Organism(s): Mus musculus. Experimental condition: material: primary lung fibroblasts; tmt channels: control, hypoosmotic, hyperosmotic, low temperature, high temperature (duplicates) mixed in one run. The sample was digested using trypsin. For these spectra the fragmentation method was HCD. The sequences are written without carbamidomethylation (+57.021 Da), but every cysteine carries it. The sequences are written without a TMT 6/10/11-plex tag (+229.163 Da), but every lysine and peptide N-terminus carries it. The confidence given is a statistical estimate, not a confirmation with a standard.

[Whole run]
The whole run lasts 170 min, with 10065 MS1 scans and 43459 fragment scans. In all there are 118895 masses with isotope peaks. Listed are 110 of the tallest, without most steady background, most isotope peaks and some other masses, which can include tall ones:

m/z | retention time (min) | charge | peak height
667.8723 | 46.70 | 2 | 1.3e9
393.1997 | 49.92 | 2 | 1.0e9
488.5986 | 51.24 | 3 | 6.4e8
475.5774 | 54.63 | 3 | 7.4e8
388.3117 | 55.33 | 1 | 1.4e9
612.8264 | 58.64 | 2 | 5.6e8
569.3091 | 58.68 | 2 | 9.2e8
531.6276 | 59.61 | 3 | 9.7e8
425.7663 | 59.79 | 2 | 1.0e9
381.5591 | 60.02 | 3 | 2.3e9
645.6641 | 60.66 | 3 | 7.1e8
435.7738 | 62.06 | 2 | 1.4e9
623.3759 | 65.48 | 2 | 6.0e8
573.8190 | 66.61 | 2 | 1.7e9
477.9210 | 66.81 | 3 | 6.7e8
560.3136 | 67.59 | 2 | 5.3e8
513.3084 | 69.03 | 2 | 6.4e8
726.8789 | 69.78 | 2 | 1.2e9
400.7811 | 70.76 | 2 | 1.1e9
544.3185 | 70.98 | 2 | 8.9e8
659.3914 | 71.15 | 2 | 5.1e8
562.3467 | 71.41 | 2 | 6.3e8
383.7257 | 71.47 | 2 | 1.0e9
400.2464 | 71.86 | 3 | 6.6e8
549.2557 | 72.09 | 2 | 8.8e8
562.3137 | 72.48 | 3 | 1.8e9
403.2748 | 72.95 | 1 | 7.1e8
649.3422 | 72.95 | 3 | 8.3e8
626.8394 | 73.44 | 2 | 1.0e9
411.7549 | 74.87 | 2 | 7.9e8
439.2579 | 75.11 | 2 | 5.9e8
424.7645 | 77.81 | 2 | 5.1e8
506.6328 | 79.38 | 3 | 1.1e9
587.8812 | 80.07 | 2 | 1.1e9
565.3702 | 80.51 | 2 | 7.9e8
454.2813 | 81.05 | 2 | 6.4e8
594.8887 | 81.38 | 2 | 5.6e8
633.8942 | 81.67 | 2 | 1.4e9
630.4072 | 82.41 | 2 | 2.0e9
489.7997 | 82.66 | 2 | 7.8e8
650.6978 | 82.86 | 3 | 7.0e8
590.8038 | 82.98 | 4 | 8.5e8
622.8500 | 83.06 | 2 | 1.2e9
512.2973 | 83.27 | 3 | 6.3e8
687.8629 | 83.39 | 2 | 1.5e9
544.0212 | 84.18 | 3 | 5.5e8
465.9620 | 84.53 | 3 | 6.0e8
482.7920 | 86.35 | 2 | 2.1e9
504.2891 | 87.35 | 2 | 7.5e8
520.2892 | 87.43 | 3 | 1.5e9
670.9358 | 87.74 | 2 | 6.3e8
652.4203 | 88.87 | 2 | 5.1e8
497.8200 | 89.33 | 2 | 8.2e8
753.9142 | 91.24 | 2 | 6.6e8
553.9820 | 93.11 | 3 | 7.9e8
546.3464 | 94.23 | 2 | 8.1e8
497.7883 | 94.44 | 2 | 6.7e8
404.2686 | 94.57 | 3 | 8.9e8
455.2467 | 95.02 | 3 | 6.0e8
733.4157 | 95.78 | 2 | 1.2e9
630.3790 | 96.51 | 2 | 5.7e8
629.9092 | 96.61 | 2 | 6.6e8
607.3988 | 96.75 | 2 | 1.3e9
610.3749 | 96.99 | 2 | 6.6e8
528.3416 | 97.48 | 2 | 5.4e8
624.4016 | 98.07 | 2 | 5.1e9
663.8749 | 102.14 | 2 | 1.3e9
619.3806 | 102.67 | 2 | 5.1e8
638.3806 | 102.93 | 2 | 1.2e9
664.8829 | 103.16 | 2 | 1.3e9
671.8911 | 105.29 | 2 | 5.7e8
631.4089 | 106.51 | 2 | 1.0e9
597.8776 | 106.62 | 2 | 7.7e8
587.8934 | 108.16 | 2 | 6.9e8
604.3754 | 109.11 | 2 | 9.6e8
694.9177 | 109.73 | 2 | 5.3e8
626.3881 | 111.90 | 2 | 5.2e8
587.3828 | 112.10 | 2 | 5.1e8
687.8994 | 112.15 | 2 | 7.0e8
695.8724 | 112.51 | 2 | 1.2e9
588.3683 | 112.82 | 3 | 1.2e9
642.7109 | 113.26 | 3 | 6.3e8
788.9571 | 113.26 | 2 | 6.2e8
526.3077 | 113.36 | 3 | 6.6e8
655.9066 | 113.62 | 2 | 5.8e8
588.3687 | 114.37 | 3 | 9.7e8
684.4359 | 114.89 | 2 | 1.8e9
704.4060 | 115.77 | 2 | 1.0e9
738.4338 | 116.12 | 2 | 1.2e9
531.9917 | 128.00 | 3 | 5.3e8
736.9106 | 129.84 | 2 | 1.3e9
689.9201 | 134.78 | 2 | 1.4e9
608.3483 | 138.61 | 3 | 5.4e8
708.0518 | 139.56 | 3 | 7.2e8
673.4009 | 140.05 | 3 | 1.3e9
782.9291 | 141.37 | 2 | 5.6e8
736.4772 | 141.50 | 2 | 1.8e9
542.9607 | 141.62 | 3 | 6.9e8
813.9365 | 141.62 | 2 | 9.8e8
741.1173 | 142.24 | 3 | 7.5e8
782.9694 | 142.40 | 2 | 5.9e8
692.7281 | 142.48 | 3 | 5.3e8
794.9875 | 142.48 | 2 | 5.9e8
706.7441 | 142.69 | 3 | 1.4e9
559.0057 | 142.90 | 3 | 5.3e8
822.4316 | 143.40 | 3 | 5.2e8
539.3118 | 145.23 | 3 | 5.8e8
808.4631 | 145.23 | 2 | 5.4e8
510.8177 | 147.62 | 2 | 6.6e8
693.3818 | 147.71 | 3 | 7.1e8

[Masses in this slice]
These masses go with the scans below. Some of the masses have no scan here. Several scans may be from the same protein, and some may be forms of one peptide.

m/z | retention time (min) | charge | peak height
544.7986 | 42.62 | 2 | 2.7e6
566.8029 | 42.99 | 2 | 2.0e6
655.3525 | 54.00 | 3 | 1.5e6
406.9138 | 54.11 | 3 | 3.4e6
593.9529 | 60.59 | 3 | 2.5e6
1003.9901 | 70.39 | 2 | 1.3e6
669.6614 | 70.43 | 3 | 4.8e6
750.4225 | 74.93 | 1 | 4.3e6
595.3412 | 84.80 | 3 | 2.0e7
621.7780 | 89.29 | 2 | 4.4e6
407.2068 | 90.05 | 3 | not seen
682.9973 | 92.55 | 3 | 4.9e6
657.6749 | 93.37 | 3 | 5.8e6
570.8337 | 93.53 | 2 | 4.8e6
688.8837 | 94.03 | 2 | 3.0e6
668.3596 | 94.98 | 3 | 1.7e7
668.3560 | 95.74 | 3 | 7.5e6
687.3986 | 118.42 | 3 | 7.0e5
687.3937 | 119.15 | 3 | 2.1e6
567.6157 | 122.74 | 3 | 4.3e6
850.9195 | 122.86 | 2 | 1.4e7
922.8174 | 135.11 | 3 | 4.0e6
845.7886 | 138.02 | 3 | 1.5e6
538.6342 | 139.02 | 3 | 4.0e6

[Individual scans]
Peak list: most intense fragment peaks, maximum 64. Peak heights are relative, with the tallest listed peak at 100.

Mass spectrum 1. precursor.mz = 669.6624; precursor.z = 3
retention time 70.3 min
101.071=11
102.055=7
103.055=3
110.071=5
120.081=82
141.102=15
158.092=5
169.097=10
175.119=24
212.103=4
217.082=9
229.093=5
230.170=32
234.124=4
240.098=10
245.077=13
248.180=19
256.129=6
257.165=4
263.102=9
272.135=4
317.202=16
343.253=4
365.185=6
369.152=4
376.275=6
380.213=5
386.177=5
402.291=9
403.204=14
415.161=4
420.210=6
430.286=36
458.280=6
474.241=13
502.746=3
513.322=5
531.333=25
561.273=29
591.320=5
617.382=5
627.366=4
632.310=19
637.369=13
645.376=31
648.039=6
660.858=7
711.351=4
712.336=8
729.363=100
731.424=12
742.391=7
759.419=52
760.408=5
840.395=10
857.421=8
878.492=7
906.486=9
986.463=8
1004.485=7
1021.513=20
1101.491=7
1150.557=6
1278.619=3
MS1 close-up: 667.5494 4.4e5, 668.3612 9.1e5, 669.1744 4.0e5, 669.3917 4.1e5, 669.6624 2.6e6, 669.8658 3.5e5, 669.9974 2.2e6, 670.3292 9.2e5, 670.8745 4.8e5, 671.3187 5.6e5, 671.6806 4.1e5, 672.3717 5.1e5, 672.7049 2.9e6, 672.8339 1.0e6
Ion assignments: 101.07 is Imm-Q, 102.06 is Imm-E, 120.08 is Imm-F, 141.10 is int. PA-CO, 158.09 is y1-NH3, 169.10 is int. PA, 175.12 is y1, 217.08 is int. DE-CO, 229.09 is int. NN, 230.17 is intact tag, 245.08 is int. DE, 256.13 is int. PAS, 263.10 is int. FD, 272.14 is y2-NH3, 317.20 is b1, 365.19 is y8(2+), 386.18 is y4-NH3, 402.29 is a2, 403.20 is y4, 420.21 is y9-H2O(2+), 430.29 is b2, 474.24 is y5, 513.32 is b3-H2O, 531.33 is b3, 561.27 is y6, 617.38 is a4, 627.37 is b4-H2O, 632.31 is y7, 645.38 is b4, 711.35 is y8-H2O, 712.34 is y8-NH3, 729.36 is y8, 731.42 is a5, 742.39 is b5-NH3, 759.42 is b5, 840.40 is y9-NH3, 857.42 is y9, 878.49 is a6, 906.49 is b6, 986.46 is y10, 1004.49 is b7-NH3, 1021.51 is b7, 1101.49 is y11, 1150.56 is b8, 1278.62 is b9
Best hit: SITNNFDEQPASAGGNR
Assignment confidence: firm
Protein: Interleukin-1 receptor-associated kinase 4 (Irak4, Q8R4K2)

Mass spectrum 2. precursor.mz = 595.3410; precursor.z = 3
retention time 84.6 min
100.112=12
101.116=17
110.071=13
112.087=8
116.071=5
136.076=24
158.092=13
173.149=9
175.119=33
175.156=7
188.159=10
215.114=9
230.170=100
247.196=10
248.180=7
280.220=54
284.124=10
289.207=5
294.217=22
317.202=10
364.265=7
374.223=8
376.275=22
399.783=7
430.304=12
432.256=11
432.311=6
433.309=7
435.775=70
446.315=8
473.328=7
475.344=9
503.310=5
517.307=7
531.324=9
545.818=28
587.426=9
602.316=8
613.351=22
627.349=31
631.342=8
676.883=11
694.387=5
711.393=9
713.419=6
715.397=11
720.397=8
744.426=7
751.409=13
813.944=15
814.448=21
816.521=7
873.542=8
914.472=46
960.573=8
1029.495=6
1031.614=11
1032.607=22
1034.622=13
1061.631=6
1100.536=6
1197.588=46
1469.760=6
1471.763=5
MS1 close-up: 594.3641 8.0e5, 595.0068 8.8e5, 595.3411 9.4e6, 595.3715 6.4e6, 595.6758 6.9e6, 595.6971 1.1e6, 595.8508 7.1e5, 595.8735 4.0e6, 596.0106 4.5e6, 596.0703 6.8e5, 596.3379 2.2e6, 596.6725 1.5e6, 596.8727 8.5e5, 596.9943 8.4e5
Ion assignments: 112.09 is Imm-R-NH3, 136.08 is Imm-Y, 158.09 is y1-NH3, 175.12 is y1, 215.11 is y2-NH3, 230.17 is intact tag, 284.12 is int. PAD, 294.22 is b1(2+), 432.26 is y4, 435.78 is b4(2+), 517.31 is b5(2+), 531.32 is y5, 545.82 is b6(2+), 587.43 is b1, 627.35 is b7(2+), 676.88 is b8(2+), 694.39 is y6, 711.39 is b9-H2O(2+), 720.40 is b9(2+), 751.41 is y7, 914.47 is y8, 1029.50 is y9, 1100.54 is y10, 1197.59 is y11
Best hit: KPADYGYVSLGR
Assignment confidence: firm
Protein: CCAAT/enhancer-binding protein beta (Cebpb, P28033)

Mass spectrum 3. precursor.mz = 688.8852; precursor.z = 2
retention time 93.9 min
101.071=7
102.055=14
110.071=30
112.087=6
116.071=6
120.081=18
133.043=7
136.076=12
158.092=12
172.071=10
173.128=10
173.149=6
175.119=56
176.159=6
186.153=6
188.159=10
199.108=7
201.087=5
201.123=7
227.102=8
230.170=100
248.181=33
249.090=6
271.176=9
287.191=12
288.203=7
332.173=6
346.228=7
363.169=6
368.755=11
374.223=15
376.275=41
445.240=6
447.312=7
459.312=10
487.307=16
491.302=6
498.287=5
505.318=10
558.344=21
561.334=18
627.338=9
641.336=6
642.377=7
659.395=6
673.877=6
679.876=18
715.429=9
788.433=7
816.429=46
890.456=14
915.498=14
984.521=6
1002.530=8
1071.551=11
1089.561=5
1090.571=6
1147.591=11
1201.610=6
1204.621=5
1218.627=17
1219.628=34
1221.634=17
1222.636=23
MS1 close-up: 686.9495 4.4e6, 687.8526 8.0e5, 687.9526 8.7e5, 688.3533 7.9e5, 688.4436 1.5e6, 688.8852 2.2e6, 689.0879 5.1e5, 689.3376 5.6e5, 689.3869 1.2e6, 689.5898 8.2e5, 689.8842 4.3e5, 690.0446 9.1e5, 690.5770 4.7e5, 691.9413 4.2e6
Ion assignments: 102.06 is Imm-E, 112.09 is Imm-R-NH3, 158.09 is y1-NH3, 175.12 is y1, 230.17 is intact tag, 271.18 is y2-NH3, 287.19 is b1, 288.20 is y2, 346.23 is a2, 374.22 is b2, 445.24 is y4-NH3, 459.31 is a3, 487.31 is b3, 558.34 is b4, 561.33 is y5, 679.88 is prec-H2O(2+), 788.43 is a6, 816.43 is b6, 890.46 is y8, 915.50 is b7, 984.52 is b8-H2O, 1002.53 is b8, 1071.55 is b9-H2O, 1089.56 is b9, 1090.57 is y10
Best hit: GSIAEEVSSIR
Assignment confidence: firm
Protein: NFX1-type zinc finger-containing protein 1 (Znfx1, Q8R151)

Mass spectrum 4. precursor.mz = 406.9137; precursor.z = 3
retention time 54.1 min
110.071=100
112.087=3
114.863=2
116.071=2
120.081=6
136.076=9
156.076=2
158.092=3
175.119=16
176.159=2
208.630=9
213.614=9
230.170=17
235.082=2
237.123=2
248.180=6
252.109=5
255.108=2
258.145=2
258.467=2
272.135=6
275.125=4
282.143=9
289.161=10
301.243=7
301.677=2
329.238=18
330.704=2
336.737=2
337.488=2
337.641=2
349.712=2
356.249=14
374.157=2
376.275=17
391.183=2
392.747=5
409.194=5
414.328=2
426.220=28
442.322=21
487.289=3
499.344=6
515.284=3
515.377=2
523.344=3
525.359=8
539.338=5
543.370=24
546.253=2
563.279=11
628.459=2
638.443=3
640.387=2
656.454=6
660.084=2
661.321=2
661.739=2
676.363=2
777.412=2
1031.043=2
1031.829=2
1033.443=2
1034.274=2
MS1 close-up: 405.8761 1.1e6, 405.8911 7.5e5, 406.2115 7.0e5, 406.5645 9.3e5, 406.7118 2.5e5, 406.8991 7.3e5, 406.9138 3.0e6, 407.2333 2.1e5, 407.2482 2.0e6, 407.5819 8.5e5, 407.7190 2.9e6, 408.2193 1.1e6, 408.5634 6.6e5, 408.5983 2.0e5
Ion assignments: 110.07 is Imm-H, 112.09 is Imm-R-NH3, 158.09 is y1-NH3, 175.12 is y1, 213.61 is y3(2+), 230.17 is intact tag, 252.11 is int. HN, 272.14 is y2-NH3, 275.13 is int. HH, 282.14 is y4(2+), 289.16 is y2, 301.24 is a1, 329.24 is b1, 409.19 is y3-NH3, 414.33 is a2, 426.22 is y3, 442.32 is b2, 515.38 is a3, 525.36 is b3-H2O, 543.37 is b3, 546.25 is y4-NH3, 563.28 is y4, 628.46 is a4, 638.44 is b4-H2O, 656.45 is b4, 676.36 is y5, 777.41 is y6
Best hit: VLTLHHNR
Assignment confidence: firm
Protein: Leucine-rich repeat neuronal protein 4 (Lrrn4, P59383)

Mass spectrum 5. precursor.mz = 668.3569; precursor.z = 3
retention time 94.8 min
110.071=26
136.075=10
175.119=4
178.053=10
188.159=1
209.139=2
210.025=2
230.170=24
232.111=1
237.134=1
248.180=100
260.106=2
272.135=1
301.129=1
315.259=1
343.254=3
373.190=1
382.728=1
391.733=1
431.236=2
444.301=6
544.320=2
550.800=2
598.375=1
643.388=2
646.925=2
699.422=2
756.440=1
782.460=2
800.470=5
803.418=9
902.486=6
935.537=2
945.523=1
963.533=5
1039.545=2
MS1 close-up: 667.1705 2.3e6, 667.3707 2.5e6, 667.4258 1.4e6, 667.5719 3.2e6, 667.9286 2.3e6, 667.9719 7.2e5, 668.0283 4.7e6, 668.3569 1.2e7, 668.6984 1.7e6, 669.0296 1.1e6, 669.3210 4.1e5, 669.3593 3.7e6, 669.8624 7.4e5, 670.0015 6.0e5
Ion assignments: 110.07 is Imm-H, 136.08 is Imm-Y, 175.12 is y1, 230.17 is intact tag, 272.14 is y2-NH3, 315.26 is a1, 343.25 is b1, 373.19 is int. CVL, 431.24 is y4, 444.30 is b2, 544.32 is y5, 550.80 is b8(2+), 598.38 is b4, 643.39 is y6, 699.42 is b5, 782.46 is b6-H2O, 800.47 is b6, 803.42 is y7, 902.49 is y8, 935.54 is a7, 945.52 is b7-H2O, 963.53 is b7, 1039.55 is y9
Best hit: LTPGTTYHVCVLAANR isolated at M+1
Assignment confidence: good
Protein: Leucine-rich repeat neuronal protein 4 (Lrrn4, P59383)

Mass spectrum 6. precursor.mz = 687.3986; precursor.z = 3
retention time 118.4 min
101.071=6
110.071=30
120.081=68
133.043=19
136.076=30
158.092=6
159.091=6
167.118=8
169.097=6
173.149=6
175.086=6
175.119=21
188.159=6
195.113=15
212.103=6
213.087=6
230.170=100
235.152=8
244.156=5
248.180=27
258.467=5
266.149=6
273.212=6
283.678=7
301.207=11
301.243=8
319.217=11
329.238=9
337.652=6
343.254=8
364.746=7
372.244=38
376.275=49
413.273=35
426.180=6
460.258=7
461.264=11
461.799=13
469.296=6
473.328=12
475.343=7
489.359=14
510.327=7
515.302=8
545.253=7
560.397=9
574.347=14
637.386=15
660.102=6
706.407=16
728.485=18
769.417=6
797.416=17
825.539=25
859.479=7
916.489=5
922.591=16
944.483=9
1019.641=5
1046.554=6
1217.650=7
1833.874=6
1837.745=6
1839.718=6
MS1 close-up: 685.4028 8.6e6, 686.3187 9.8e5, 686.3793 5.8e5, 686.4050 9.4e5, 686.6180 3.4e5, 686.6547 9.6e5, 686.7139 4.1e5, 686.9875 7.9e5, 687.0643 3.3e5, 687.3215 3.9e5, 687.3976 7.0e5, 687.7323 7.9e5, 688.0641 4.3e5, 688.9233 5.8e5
Ion assignments: 120.08 is Imm-F, 133.04 is Imm-C(cam), 167.12 is int. PP-CO, 169.10 is int. AP, 195.11 is int. PP, 230.17 is intact tag, 266.15 is int. APP, 273.21 is a1, 301.21 is b1, 364.75 is y5(2+), 372.24 is b2, 376.28 is y1, 413.27 is y6(2+), 426.18 is int. PPAC, 460.26 is int. PPPPA, 461.80 is y7(2+), 469.30 is b3, 489.36 is y2, 510.33 is y8(2+), 560.40 is y3, 637.39 is b5, 728.49 is y5, 769.42 is a6, 797.42 is b6, 825.54 is y6, 916.49 is a7, 922.59 is y7, 944.48 is b7, 1019.64 is y8
Best hit: AAPPACFPPPPPAALK
Assignment confidence: firm
Protein: CCAAT/enhancer-binding protein beta (Cebpb, P28033)

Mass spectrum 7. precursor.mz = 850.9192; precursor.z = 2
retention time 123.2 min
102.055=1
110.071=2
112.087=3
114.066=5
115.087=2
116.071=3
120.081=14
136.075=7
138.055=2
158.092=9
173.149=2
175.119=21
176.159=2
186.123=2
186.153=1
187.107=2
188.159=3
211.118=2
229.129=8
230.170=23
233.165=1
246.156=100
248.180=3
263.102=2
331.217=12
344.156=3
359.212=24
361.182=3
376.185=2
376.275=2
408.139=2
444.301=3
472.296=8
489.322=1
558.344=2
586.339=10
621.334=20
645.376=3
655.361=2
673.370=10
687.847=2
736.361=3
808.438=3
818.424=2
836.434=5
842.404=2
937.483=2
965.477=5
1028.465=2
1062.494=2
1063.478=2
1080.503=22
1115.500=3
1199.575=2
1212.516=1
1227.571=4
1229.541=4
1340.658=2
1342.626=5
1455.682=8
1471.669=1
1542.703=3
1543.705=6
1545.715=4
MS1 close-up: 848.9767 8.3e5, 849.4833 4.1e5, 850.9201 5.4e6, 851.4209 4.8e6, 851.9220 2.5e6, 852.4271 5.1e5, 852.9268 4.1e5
Ion assignments: 102.06 is Imm-E, 112.09 is Imm-R-NH3, 120.08 is Imm-F, 136.08 is Imm-Y, 158.09 is y1-NH3, 175.12 is y1, 229.13 is y2-NH3, 230.17 is intact tag, 246.16 is y2, 263.10 is int. DF, 331.22 is a1, 344.16 is y3-NH3, 359.21 is b1, 361.18 is y3, 376.19 is int. DFL, 408.14 is int. YED, 444.30 is a2, 472.30 is b2, 558.34 is a3, 586.34 is b3, 621.33 is y5, 645.38 is a4, 655.36 is b4-H2O, 673.37 is b4, 736.36 is y6, 808.44 is a5, 818.42 is b5-H2O, 836.43 is b5, 842.40 is prec-NH3(2+), 937.48 is a6, 965.48 is b6, 1028.47 is y8, 1062.49 is b7-H2O, 1063.48 is b7-NH3, 1080.50 is b7, 1115.50 is y9, 1199.58 is a8, 1212.52 is y10-NH3, 1227.57 is b8, 1229.54 is y10, 1340.66 is b9, 1342.63 is y11, 1455.68 is b10
Best hit: ELNSYEDFLDAR
Assignment confidence: firm
Protein: Leucyl-cystinyl aminopeptidase (Lnpep, Q8C129)

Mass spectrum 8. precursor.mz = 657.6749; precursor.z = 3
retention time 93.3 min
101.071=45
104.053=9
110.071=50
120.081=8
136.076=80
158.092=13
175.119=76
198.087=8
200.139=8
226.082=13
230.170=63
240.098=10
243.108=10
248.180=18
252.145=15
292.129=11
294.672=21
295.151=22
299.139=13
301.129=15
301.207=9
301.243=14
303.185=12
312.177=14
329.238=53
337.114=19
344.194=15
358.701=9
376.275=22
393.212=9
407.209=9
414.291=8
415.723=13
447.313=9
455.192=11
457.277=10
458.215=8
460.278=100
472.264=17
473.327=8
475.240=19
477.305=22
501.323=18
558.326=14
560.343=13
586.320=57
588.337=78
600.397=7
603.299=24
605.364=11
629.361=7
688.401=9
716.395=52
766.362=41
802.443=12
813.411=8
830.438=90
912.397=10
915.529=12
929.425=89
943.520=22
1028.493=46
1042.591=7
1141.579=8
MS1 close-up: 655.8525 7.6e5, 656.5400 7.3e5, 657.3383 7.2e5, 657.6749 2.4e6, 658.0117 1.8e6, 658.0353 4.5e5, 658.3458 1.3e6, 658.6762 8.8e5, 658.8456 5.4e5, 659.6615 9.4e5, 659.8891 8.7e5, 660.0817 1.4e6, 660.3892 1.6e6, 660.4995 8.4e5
Ion assignments: 101.07 is Imm-Q, 104.05 is Imm-M, 110.07 is Imm-H, 136.08 is Imm-Y, 158.09 is y1-NH3, 175.12 is y1, 230.17 is intact tag, 243.11 is int. QN, 292.13 is int. YQ, 295.15 is y2-NH3, 301.13 is int. YH, 301.24 is a1, 312.18 is y2, 329.24 is b1, 455.19 is int. YYQ, 458.22 is y3-NH3, 460.28 is b2, 475.24 is y3, 560.34 is a3, 588.34 is b3, 603.30 is y4, 688.40 is a4, 716.40 is b4, 766.36 is y5, 802.44 is a5, 813.41 is b5-NH3, 830.44 is b5, 912.40 is y6-NH3, 915.53 is a6, 929.43 is y6, 943.52 is b6, 1028.49 is y7, 1042.59 is b7, 1141.58 is y8
Best hit: VMQQNLVYYQYHR
Assignment confidence: firm
Protein: Cartilage-associated protein (Crtap, Q9CYD3)

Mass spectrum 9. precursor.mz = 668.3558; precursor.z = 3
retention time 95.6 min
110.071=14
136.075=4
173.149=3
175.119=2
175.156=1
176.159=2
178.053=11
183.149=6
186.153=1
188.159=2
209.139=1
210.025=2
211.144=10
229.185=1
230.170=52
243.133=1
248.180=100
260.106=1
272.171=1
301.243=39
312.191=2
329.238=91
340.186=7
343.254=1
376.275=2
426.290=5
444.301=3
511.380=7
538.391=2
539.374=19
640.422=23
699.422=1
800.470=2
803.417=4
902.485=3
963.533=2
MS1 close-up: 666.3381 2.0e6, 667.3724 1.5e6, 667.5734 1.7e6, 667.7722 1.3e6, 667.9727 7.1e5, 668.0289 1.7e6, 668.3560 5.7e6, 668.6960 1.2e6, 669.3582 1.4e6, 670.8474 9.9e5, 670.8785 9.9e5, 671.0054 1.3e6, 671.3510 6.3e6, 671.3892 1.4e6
Ion assignments: 110.07 is Imm-H, 136.08 is Imm-Y, 175.12 is y1, 230.17 is intact tag, 343.25 is b1, 426.29 is b2-H2O, 444.30 is b2, 699.42 is b5, 800.47 is b6, 803.42 is y7, 902.49 is y8, 963.53 is b7
Best hit: LTPGTTYHVCVLAANR isolated at M+1
Assignment confidence: good
Protein: Leucine-rich repeat neuronal protein 4 (Lrrn4, P59383)

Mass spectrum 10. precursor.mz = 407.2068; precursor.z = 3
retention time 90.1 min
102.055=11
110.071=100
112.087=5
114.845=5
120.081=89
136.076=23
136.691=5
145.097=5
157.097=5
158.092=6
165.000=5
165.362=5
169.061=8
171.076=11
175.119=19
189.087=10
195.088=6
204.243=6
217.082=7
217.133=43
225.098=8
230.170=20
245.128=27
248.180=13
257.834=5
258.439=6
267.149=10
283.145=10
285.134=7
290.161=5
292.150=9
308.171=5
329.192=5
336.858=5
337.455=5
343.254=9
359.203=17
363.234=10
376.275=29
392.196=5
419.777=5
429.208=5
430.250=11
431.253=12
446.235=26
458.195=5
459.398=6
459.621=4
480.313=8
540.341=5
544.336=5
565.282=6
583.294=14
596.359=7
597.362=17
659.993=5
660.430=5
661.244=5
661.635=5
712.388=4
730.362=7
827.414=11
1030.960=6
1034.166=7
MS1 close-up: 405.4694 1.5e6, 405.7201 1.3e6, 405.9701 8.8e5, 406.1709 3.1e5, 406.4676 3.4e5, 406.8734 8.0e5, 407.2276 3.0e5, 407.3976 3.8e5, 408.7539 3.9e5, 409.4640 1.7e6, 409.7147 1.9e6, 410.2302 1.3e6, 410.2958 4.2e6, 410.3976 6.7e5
Ion assignments: -
Best hit: unassigned

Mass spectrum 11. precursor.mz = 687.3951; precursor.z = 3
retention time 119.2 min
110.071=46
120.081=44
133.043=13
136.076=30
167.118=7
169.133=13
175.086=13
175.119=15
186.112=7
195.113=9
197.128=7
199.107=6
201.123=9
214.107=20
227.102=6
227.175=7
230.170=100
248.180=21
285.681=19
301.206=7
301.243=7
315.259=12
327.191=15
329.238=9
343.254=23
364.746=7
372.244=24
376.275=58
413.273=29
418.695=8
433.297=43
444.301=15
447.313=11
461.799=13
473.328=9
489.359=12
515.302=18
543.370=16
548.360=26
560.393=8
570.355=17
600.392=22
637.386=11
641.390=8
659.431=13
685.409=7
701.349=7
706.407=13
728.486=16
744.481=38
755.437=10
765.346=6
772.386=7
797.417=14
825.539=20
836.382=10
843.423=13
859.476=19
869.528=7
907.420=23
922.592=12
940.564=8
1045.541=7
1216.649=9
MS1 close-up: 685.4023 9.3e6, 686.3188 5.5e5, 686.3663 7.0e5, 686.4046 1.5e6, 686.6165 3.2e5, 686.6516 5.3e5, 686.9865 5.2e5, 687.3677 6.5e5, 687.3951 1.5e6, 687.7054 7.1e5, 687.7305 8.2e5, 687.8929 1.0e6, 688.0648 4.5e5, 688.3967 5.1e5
The same precursor as scan 6. Recurring here: that scan's y2, y3, y5, y5(2+), y6, y6(2+), y7 and y7(2+).
Ion assignments: 120.08 is Imm-F, 133.04 is Imm-C(cam), 230.17 is intact tag, 301.21 is b1, 364.75 is y5(2+), 372.24 is b2, 376.28 is y1, 413.27 is y6(2+), 461.80 is y7(2+), 489.36 is y2, 543.37 is y3-NH3, 560.39 is y3, 637.39 is b5, 728.49 is y5, 797.42 is b6, 825.54 is y6, 922.59 is y7
Best hit: AAPPACFPPPPPAALK
Assignment confidence: firm
Protein: CCAAT/enhancer-binding protein beta (Cebpb, P28033)

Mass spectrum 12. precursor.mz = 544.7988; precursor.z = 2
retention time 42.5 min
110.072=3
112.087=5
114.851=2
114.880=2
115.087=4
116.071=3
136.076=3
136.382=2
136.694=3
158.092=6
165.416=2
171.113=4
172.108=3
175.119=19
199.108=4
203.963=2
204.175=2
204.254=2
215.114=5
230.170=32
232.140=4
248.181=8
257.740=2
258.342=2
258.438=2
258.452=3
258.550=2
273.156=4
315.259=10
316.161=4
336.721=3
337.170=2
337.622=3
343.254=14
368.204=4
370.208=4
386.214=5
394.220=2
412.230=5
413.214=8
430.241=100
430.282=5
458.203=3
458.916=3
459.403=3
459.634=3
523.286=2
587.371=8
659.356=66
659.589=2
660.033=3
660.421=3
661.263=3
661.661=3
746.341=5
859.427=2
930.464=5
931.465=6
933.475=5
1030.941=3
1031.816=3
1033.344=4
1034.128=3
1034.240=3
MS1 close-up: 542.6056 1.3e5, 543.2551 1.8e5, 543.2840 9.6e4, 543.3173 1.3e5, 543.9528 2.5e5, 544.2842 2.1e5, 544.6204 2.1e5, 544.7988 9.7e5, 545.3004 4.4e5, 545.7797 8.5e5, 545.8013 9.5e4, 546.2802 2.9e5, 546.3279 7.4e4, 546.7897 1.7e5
Ion assignments: 112.09 is Imm-R-NH3, 158.09 is y1-NH3, 171.11 is int. PT-CO, 175.12 is y1, 199.11 is int. PT, 215.11 is y2-NH3, 230.17 is intact tag, 232.14 is y2, 315.26 is a1, 316.16 is y3-NH3, 343.25 is b1, 412.23 is y4-H2O, 413.21 is y4-NH3, 430.24 is y4, 430.28 is b2, 659.36 is b5, 746.34 is y8
Best hit: ISGGDPTGR
Assignment confidence: fair
Protein: Cadherin-2 (Cdh2, P15116), if the peptide is right

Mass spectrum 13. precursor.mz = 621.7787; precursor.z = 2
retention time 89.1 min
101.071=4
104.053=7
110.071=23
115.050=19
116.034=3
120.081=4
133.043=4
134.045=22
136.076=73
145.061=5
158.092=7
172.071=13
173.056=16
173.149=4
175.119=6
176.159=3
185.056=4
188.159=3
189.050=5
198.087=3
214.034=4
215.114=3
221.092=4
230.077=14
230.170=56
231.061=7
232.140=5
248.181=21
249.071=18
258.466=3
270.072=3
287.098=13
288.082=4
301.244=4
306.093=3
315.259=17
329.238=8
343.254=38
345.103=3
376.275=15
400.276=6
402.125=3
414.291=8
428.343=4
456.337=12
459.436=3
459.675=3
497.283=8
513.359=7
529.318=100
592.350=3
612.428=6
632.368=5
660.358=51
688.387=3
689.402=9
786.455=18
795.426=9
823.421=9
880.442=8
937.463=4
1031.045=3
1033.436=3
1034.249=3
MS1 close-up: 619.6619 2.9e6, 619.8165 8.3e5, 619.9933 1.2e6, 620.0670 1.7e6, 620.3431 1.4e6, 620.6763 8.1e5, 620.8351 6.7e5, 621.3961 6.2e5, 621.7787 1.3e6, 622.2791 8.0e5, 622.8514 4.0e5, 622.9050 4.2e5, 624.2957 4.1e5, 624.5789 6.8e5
Ion assignments: 104.05 is Imm-M, 115.05 is int. GG, 116.03 is y1-H2O, 134.05 is y1, 136.08 is Imm-Y, 145.06 is int. GD-CO, 172.07 is int. GGG, 173.06 is int. GD, 221.09 is int. YG, 230.08 is int. GGD, 230.17 is intact tag, 231.06 is y2-H2O, 249.07 is y2, 287.10 is int. GGGD, 288.08 is y3-H2O, 306.09 is y3, 315.26 is a1, 343.25 is b1, 345.10 is y4-H2O, 402.13 is y5-H2O, 414.29 is b2, 529.32 is b3, 632.37 is a4, 660.36 is b4, 795.43 is a5, 823.42 is b5, 880.44 is b6, 937.46 is b7
Best hit: LADMYGGGDD
Assignment confidence: firm
Protein: Cadherin-2 (Cdh2, P15116)

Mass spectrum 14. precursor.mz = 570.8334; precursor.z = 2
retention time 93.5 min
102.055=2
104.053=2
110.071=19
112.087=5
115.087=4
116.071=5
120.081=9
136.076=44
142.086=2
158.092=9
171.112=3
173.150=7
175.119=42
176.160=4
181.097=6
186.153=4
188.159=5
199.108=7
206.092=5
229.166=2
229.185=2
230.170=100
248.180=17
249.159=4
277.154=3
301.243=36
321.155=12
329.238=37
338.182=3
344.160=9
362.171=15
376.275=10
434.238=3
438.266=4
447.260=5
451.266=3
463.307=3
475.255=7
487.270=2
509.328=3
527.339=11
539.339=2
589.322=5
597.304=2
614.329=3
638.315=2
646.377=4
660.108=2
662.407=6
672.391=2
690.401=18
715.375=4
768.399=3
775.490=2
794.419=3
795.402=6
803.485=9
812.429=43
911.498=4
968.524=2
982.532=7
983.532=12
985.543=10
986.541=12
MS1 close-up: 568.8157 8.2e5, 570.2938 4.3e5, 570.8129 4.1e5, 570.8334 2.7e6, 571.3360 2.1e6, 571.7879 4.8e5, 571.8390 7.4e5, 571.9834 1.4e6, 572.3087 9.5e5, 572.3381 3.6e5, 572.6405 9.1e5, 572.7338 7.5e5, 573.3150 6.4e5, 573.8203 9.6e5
Ion assignments: 112.09 is Imm-R-NH3, 136.08 is Imm-Y, 158.09 is y1-NH3, 171.11 is int. PT-CO, 175.12 is y1, 181.10 is int. PT-H2O, 199.11 is int. PT, 230.17 is intact tag, 249.16 is int. YL-CO, 277.15 is int. YL, 301.24 is a1, 321.16 is y2-NH3, 329.24 is b1, 338.18 is y2, 344.16 is int. PTY-H2O, 362.17 is int. PTY, 434.24 is y3-NH3, 451.27 is y3, 475.26 is int. PTYL, 509.33 is b3-H2O, 527.34 is b3, 597.30 is y4-NH3, 614.33 is y4, 638.32 is int. PTYLY, 662.41 is a4, 672.39 is b4-H2O, 690.40 is b4, 715.38 is y5, 775.49 is a5, 794.42 is y6-H2O, 795.40 is y6-NH3, 803.49 is b5, 812.43 is y6
Best hit: VPTYLYR
Assignment confidence: firm
Protein: Caspase-7 (Casp7, P97864)

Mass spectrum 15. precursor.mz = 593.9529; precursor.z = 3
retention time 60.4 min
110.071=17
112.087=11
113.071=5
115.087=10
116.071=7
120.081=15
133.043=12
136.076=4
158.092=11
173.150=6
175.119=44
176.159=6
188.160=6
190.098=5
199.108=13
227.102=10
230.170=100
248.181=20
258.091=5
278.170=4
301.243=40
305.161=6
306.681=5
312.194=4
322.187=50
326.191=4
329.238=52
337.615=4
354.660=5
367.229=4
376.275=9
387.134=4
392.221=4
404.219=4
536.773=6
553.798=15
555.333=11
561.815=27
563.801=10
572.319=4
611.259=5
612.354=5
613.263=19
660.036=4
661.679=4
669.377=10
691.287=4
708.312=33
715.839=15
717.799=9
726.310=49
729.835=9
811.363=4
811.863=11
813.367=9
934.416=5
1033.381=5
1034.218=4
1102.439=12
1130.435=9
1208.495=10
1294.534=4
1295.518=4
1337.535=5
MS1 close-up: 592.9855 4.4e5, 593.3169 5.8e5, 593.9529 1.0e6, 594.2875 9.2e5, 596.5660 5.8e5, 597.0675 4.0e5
Ion assignments: 112.09 is Imm-R-NH3, 120.08 is Imm-F, 133.04 is Imm-C(cam), 158.09 is y1-NH3, 175.12 is y1, 199.11 is int. PE-CO, 227.10 is int. PE, 230.17 is intact tag, 258.09 is int. PC, 301.24 is a1, 305.16 is y2-NH3, 322.19 is y2, 329.24 is b1, 354.66 is y5(2+), 387.13 is int. PCE, 536.77 is b8(2+), 555.33 is b3, 611.26 is y4, 612.35 is b4, 613.26 is y10(2+), 669.38 is b5, 691.29 is y5-NH3, 708.31 is y5, 717.80 is y12-NH3(2+), 726.31 is y12(2+), 729.84 is b11(2+), 934.42 is y7-NH3, 1208.50 is y10-NH3, 1337.54 is y11-NH3
Best hit: VPEGGCSRPCEFR
Assignment confidence: firm
Protein: NFX1-type zinc finger-containing protein 1 (Znfx1, Q8R151)

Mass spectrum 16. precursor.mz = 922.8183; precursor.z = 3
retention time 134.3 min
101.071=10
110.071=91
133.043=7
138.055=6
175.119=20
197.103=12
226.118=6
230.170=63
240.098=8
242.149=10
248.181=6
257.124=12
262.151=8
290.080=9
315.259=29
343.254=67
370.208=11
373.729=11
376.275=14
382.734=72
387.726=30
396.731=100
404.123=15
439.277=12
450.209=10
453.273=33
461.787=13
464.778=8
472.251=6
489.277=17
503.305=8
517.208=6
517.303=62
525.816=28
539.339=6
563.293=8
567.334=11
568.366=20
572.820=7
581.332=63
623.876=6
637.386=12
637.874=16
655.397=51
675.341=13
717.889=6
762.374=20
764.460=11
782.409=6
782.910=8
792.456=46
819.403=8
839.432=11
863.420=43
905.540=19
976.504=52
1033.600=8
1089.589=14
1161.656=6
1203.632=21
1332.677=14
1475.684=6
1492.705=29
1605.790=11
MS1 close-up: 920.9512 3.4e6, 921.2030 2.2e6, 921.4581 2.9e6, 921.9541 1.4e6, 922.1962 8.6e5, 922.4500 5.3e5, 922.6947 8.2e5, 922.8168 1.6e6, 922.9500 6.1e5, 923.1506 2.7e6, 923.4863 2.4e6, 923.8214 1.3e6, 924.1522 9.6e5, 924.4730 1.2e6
Ion assignments: 101.07 is Imm-Q, 110.07 is Imm-H, 133.04 is Imm-C(cam), 175.12 is y1, 226.12 is int. PQ, 230.17 is intact tag, 242.15 is int. IQ, 257.12 is int. QQ, 262.15 is y2, 290.08 is int. CE, 315.26 is a1, 343.25 is b1, 370.21 is int. IQQ, 387.73 is b5-H2O(2+), 396.73 is b5(2+), 404.12 is int. CEN, 450.21 is int. PQSH, 453.27 is b6(2+), 472.25 is y4-NH3, 489.28 is y4, 517.21 is int. ICEN, 517.30 is b7(2+), 563.29 is int. PQSHI, 568.37 is b3, 572.82 is b8-NH3(2+), 581.33 is b8(2+), 637.39 is b4-H2O, 637.87 is b9(2+), 655.40 is b4, 675.34 is y6, 717.89 is b10(2+), 762.37 is y7, 764.46 is a5, 782.41 is b11(2+), 782.91 is b11(2+) iso1, 792.46 is b5, 839.43 is b12(2+), 863.42 is y8, 905.54 is b6, 976.50 is y9, 1033.60 is b7, 1089.59 is y10, 1161.66 is b8, 1203.63 is y11, 1332.68 is y12, 1475.68 is y13-NH3, 1492.71 is y13, 1605.79 is y14
Best hit: IPQSHIQQICENILTSGENLSR
Assignment confidence: firm
Protein: Glutathione S-transferase LANCL1 (Lancl1, O89112)

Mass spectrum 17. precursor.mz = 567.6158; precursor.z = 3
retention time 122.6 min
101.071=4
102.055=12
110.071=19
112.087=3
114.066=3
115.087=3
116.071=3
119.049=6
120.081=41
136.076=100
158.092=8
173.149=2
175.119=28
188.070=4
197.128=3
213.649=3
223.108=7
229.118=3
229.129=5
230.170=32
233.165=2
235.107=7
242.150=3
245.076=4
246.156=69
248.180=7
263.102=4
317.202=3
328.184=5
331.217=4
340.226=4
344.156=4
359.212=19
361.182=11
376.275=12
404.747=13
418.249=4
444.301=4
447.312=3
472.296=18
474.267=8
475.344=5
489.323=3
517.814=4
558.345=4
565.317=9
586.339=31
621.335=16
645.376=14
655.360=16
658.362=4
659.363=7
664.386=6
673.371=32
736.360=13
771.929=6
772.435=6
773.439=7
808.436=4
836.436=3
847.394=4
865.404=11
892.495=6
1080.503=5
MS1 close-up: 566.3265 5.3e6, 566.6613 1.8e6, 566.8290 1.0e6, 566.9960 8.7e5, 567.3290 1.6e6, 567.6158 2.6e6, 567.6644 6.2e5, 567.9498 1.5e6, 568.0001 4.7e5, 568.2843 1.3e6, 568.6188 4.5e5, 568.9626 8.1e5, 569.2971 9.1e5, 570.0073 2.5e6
Same neutral mass as scan 7, in a different charge state. The peaks in common include scan 7's b4, b5, b7, y1, y2, y3, y5 and y6.
Ion assignments: 102.06 is Imm-E, 112.09 is Imm-R-NH3, 120.08 is Imm-F, 136.08 is Imm-Y, 158.09 is y1-NH3, 175.12 is y1, 229.12 is int. LD, 229.13 is y2-NH3, 230.17 is intact tag, 235.11 is int. DF-CO, 245.08 is int. ED, 246.16 is y2, 263.10 is int. DF, 331.22 is a1, 344.16 is y3-NH3, 359.21 is b1, 361.18 is y3, 444.30 is a2, 472.30 is b2, 474.27 is y4, 558.35 is a3, 586.34 is b3, 621.34 is y5, 645.38 is a4, 655.36 is b4-H2O, 673.37 is b4, 736.36 is y6, 808.44 is a5, 836.44 is b5, 847.39 is y7-H2O, 865.40 is y7, 1080.50 is b7
Best hit: ELNSYEDFLDAR
Assignment confidence: firm
Protein: Leucyl-cystinyl aminopeptidase (Lnpep, Q8C129)

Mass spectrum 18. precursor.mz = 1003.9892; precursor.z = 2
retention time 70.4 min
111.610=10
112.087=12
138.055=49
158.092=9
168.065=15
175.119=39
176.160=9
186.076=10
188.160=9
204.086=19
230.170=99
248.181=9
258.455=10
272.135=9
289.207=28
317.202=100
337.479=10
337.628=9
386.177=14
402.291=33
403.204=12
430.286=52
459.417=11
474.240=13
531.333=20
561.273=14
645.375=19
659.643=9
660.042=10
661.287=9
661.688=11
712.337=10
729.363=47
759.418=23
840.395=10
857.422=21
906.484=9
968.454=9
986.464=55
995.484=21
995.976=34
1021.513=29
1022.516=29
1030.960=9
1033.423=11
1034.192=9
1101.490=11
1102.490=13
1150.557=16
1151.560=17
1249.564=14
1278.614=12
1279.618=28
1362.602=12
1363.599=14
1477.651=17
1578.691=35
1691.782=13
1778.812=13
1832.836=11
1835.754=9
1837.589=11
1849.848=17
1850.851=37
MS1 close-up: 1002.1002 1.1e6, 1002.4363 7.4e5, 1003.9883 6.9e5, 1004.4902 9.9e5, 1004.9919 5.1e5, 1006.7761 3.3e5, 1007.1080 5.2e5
The same neutral mass as scan 1, at another charge and at about the same time. Recurring here: that scan's y1, y4, y5, y6, y8, y9, y10 and y11.
Ion assignments: 112.09 is Imm-R-NH3, 158.09 is y1-NH3, 175.12 is y1, 230.17 is intact tag, 272.14 is y2-NH3, 289.21 is a1, 317.20 is b1, 386.18 is y4-NH3, 402.29 is a2, 403.20 is y4, 430.29 is b2, 474.24 is y5, 531.33 is b3, 561.27 is y6, 645.38 is b4, 712.34 is y8-NH3, 729.36 is y8, 759.42 is b5, 840.40 is y9-NH3, 857.42 is y9, 906.48 is b6, 968.45 is y10-H2O, 986.46 is y10, 995.48 is prec-NH3(2+), 1021.51 is b7, 1022.52 is b7 iso1, 1101.49 is y11, 1102.49 is y11 iso1, 1150.56 is b8, 1151.56 is b8 iso1, 1278.61 is b9, 1362.60 is y13, 1363.60 is y13 iso1
Best hit: SITNNFDEQPASAGGNR
Assignment confidence: firm
Protein: Interleukin-1 receptor-associated kinase 4 (Irak4, Q8R4K2)

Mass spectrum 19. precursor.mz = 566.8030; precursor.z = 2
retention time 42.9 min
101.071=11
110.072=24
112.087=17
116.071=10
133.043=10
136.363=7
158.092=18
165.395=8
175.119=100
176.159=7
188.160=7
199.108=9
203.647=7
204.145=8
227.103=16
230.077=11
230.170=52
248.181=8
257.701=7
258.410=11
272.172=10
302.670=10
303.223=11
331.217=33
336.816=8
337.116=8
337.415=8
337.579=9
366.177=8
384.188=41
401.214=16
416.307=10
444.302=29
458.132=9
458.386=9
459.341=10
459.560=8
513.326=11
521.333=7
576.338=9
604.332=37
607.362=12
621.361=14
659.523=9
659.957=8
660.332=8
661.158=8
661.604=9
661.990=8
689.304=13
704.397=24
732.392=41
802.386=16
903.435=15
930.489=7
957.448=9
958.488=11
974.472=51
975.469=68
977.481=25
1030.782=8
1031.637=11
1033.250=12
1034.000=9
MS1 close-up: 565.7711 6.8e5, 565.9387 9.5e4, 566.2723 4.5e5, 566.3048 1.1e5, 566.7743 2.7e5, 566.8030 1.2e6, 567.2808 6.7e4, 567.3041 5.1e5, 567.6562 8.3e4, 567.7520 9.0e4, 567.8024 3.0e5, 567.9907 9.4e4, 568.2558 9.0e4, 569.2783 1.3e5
Ion assignments: 101.07 is Imm-Q, 112.09 is Imm-R-NH3, 133.04 is Imm-C(cam), 158.09 is y1-NH3, 175.12 is y1, 230.17 is intact tag, 303.22 is a1, 331.22 is b1, 384.19 is y3-NH3, 401.21 is y3, 416.31 is a2, 444.30 is b2, 576.34 is a3, 604.33 is b3, 689.30 is y5, 704.40 is a4, 732.39 is b4, 802.39 is y6, 930.49 is a6, 958.49 is b6
Best hit: TICQPER
Assignment confidence: good
Protein: EGF domain-specific O-linked N-acetylglucosamine transferase (Eogt, Q8BYW9)

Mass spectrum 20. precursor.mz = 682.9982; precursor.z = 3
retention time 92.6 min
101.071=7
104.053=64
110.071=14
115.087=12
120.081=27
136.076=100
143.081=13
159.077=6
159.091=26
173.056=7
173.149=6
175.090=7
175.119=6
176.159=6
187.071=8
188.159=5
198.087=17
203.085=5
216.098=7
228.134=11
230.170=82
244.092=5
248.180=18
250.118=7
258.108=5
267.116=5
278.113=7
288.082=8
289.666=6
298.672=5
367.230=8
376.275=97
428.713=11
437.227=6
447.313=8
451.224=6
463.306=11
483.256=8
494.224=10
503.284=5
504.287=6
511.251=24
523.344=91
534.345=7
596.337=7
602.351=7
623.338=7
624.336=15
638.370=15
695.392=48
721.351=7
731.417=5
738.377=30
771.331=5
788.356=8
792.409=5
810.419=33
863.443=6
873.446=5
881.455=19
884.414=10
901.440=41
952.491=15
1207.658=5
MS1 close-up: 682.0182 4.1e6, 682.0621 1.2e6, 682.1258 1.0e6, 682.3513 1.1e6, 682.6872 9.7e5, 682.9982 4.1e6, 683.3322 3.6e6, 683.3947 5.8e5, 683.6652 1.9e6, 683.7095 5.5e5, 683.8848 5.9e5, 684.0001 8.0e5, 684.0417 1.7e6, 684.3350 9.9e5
Ion assignments: -
Best hit: unidentified

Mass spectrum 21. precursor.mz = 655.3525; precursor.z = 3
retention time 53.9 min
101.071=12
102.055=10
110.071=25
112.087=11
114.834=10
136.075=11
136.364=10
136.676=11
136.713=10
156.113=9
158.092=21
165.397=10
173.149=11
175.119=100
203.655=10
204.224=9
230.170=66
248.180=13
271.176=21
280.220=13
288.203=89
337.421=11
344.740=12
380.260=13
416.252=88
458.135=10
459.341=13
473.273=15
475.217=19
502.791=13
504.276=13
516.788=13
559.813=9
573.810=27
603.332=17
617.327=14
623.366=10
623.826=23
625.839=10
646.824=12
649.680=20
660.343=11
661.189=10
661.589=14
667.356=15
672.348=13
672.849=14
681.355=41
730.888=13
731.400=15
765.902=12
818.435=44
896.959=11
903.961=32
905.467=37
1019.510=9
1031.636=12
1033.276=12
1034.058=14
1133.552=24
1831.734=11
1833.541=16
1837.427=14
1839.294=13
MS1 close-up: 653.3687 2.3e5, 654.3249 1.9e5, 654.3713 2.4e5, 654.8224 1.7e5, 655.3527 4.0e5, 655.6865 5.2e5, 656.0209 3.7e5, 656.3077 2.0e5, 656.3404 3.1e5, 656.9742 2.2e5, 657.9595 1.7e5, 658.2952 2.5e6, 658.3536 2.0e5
Ion assignments: 101.07 is Imm-Q, 102.06 is Imm-E, 112.09 is Imm-R-NH3, 158.09 is y1-NH3, 175.12 is y1, 230.17 is intact tag, 271.18 is y2-NH3, 288.20 is y2, 416.25 is b3(2+), 473.27 is b4(2+), 504.28 is y4, 516.79 is b5(2+), 573.81 is b6(2+), 617.33 is b7(2+), 649.68 is prec-NH3(3+), 672.35 is b8-H2O(2+), 672.85 is b8-H2O(2+) iso1, 681.36 is b8(2+), 730.89 is b9(2+), 731.40 is y6, 818.44 is y7, 1019.51 is y9, 1133.55 is y10
Best hit: KEDNSNSQVSELR
Assignment confidence: firm
Protein: EF-hand calcium-binding domain-containing protein 14 (Efcab14, Q8BGQ6)

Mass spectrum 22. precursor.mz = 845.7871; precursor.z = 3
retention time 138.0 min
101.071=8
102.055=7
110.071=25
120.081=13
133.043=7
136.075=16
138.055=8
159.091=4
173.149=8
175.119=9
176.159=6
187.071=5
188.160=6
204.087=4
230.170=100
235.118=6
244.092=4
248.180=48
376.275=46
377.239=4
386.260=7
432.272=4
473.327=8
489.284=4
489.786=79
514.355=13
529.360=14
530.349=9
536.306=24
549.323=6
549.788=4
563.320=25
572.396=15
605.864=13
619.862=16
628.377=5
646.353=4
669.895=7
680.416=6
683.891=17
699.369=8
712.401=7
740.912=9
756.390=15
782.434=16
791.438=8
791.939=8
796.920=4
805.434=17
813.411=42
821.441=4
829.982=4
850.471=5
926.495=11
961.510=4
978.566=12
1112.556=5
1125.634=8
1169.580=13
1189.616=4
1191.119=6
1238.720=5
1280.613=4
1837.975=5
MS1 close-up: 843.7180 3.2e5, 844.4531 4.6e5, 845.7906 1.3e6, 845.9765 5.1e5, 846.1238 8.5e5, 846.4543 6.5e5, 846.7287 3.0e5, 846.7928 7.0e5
Ion assignments: 101.07 is Imm-Q, 102.06 is Imm-E, 120.08 is Imm-F, 133.04 is Imm-C(cam), 136.08 is Imm-Y, 187.07 is int. GE, 230.17 is intact tag, 244.09 is int. GGE, 376.28 is y1, 377.24 is b1, 432.27 is b3(2+), 489.79 is b4(2+), 536.31 is y2, 563.32 is b5(2+), 619.86 is b6(2+), 683.89 is b7(2+), 699.37 is y3, 712.40 is b8(2+), 740.91 is b9(2+), 756.39 is y4, 796.92 is b10-NH3(2+), 805.43 is b10(2+), 813.41 is y5, 926.50 is y6, 978.57 is b4, 1112.56 is y8, 1125.63 is b5, 1169.58 is y9, 1238.72 is b6, 1280.61 is y10-NH3
Best hit: FKEDFLQGGEIGGYCK
Assignment confidence: firm
Protein: EGF domain-specific O-linked N-acetylglucosamine transferase (Eogt, Q8BYW9)

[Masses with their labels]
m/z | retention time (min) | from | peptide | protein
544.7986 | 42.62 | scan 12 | ISGGDPTGR (uncertain) | Cdh2, if the peptide is right
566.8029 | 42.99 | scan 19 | TICQPER | Eogt
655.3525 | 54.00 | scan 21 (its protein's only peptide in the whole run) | KEDNSNSQVSELR | Efcab14 (rests on one peptide)
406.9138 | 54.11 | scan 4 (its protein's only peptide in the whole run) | VLTLHHNR | Lrrn4 (rests on one peptide)
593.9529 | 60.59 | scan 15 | VPEGGCSRPCEFR | Znfx1
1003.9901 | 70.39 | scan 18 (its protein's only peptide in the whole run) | SITNNFDEQPASAGGNR | Irak4 (rests on one peptide)
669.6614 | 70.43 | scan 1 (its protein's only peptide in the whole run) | SITNNFDEQPASAGGNR | Irak4 (rests on one peptide)
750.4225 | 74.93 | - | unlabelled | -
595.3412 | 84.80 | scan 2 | KPADYGYVSLGR | Cebpb
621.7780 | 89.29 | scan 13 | LADMYGGGDD | Cdh2
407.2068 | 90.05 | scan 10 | unlabelled | -
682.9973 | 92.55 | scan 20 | unlabelled | -
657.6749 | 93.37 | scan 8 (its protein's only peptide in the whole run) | VMQQNLVYYQYHR | Crtap (rests on one peptide)
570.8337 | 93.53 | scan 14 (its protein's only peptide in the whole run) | VPTYLYR | Casp7 (rests on one peptide)
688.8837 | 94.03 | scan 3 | GSIAEEVSSIR | Znfx1
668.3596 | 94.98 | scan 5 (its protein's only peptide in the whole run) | LTPGTTYHVCVLAANR isolated at M+1 | Lrrn4 (rests on one peptide)
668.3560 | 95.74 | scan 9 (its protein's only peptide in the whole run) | LTPGTTYHVCVLAANR isolated at M+1 | Lrrn4 (rests on one peptide)
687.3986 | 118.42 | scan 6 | AAPPACFPPPPPAALK | Cebpb
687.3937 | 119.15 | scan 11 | AAPPACFPPPPPAALK | Cebpb
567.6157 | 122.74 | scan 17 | ELNSYEDFLDAR | Lnpep
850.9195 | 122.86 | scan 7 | ELNSYEDFLDAR | Lnpep
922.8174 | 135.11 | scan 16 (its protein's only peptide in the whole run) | IPQSHIQQICENILTSGENLSR | Lancl1 (rests on one peptide)
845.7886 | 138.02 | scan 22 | FKEDFLQGGEIGGYCK | Eogt
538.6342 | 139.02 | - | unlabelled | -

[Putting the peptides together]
- Scans 2, 6 and 11: 2 peptides of CCAAT/enhancer-binding protein beta (Cebpb, P28033). These scans cover residues 102-113 and 118-133 of its 296 residues.
- Scans 3 and 15: 2 peptides of NFX1-type zinc finger-containing protein 1 (Znfx1, Q8R151). These scans cover residues 1276-1288 and 1773-1783 of its 1909 residues.
- Scans 4, 5 and 9: 2 peptides of Leucine-rich repeat neuronal protein 4 (Lrrn4, P59383). These scans cover residues 110-117 and 637-652 of its 733 residues.
- Scans 19 and 22: 2 peptides of EGF domain-specific O-linked N-acetylglucosamine transferase (Eogt, Q8BYW9). These scans cover residues 133-139 and 173-188 of its 527 residues.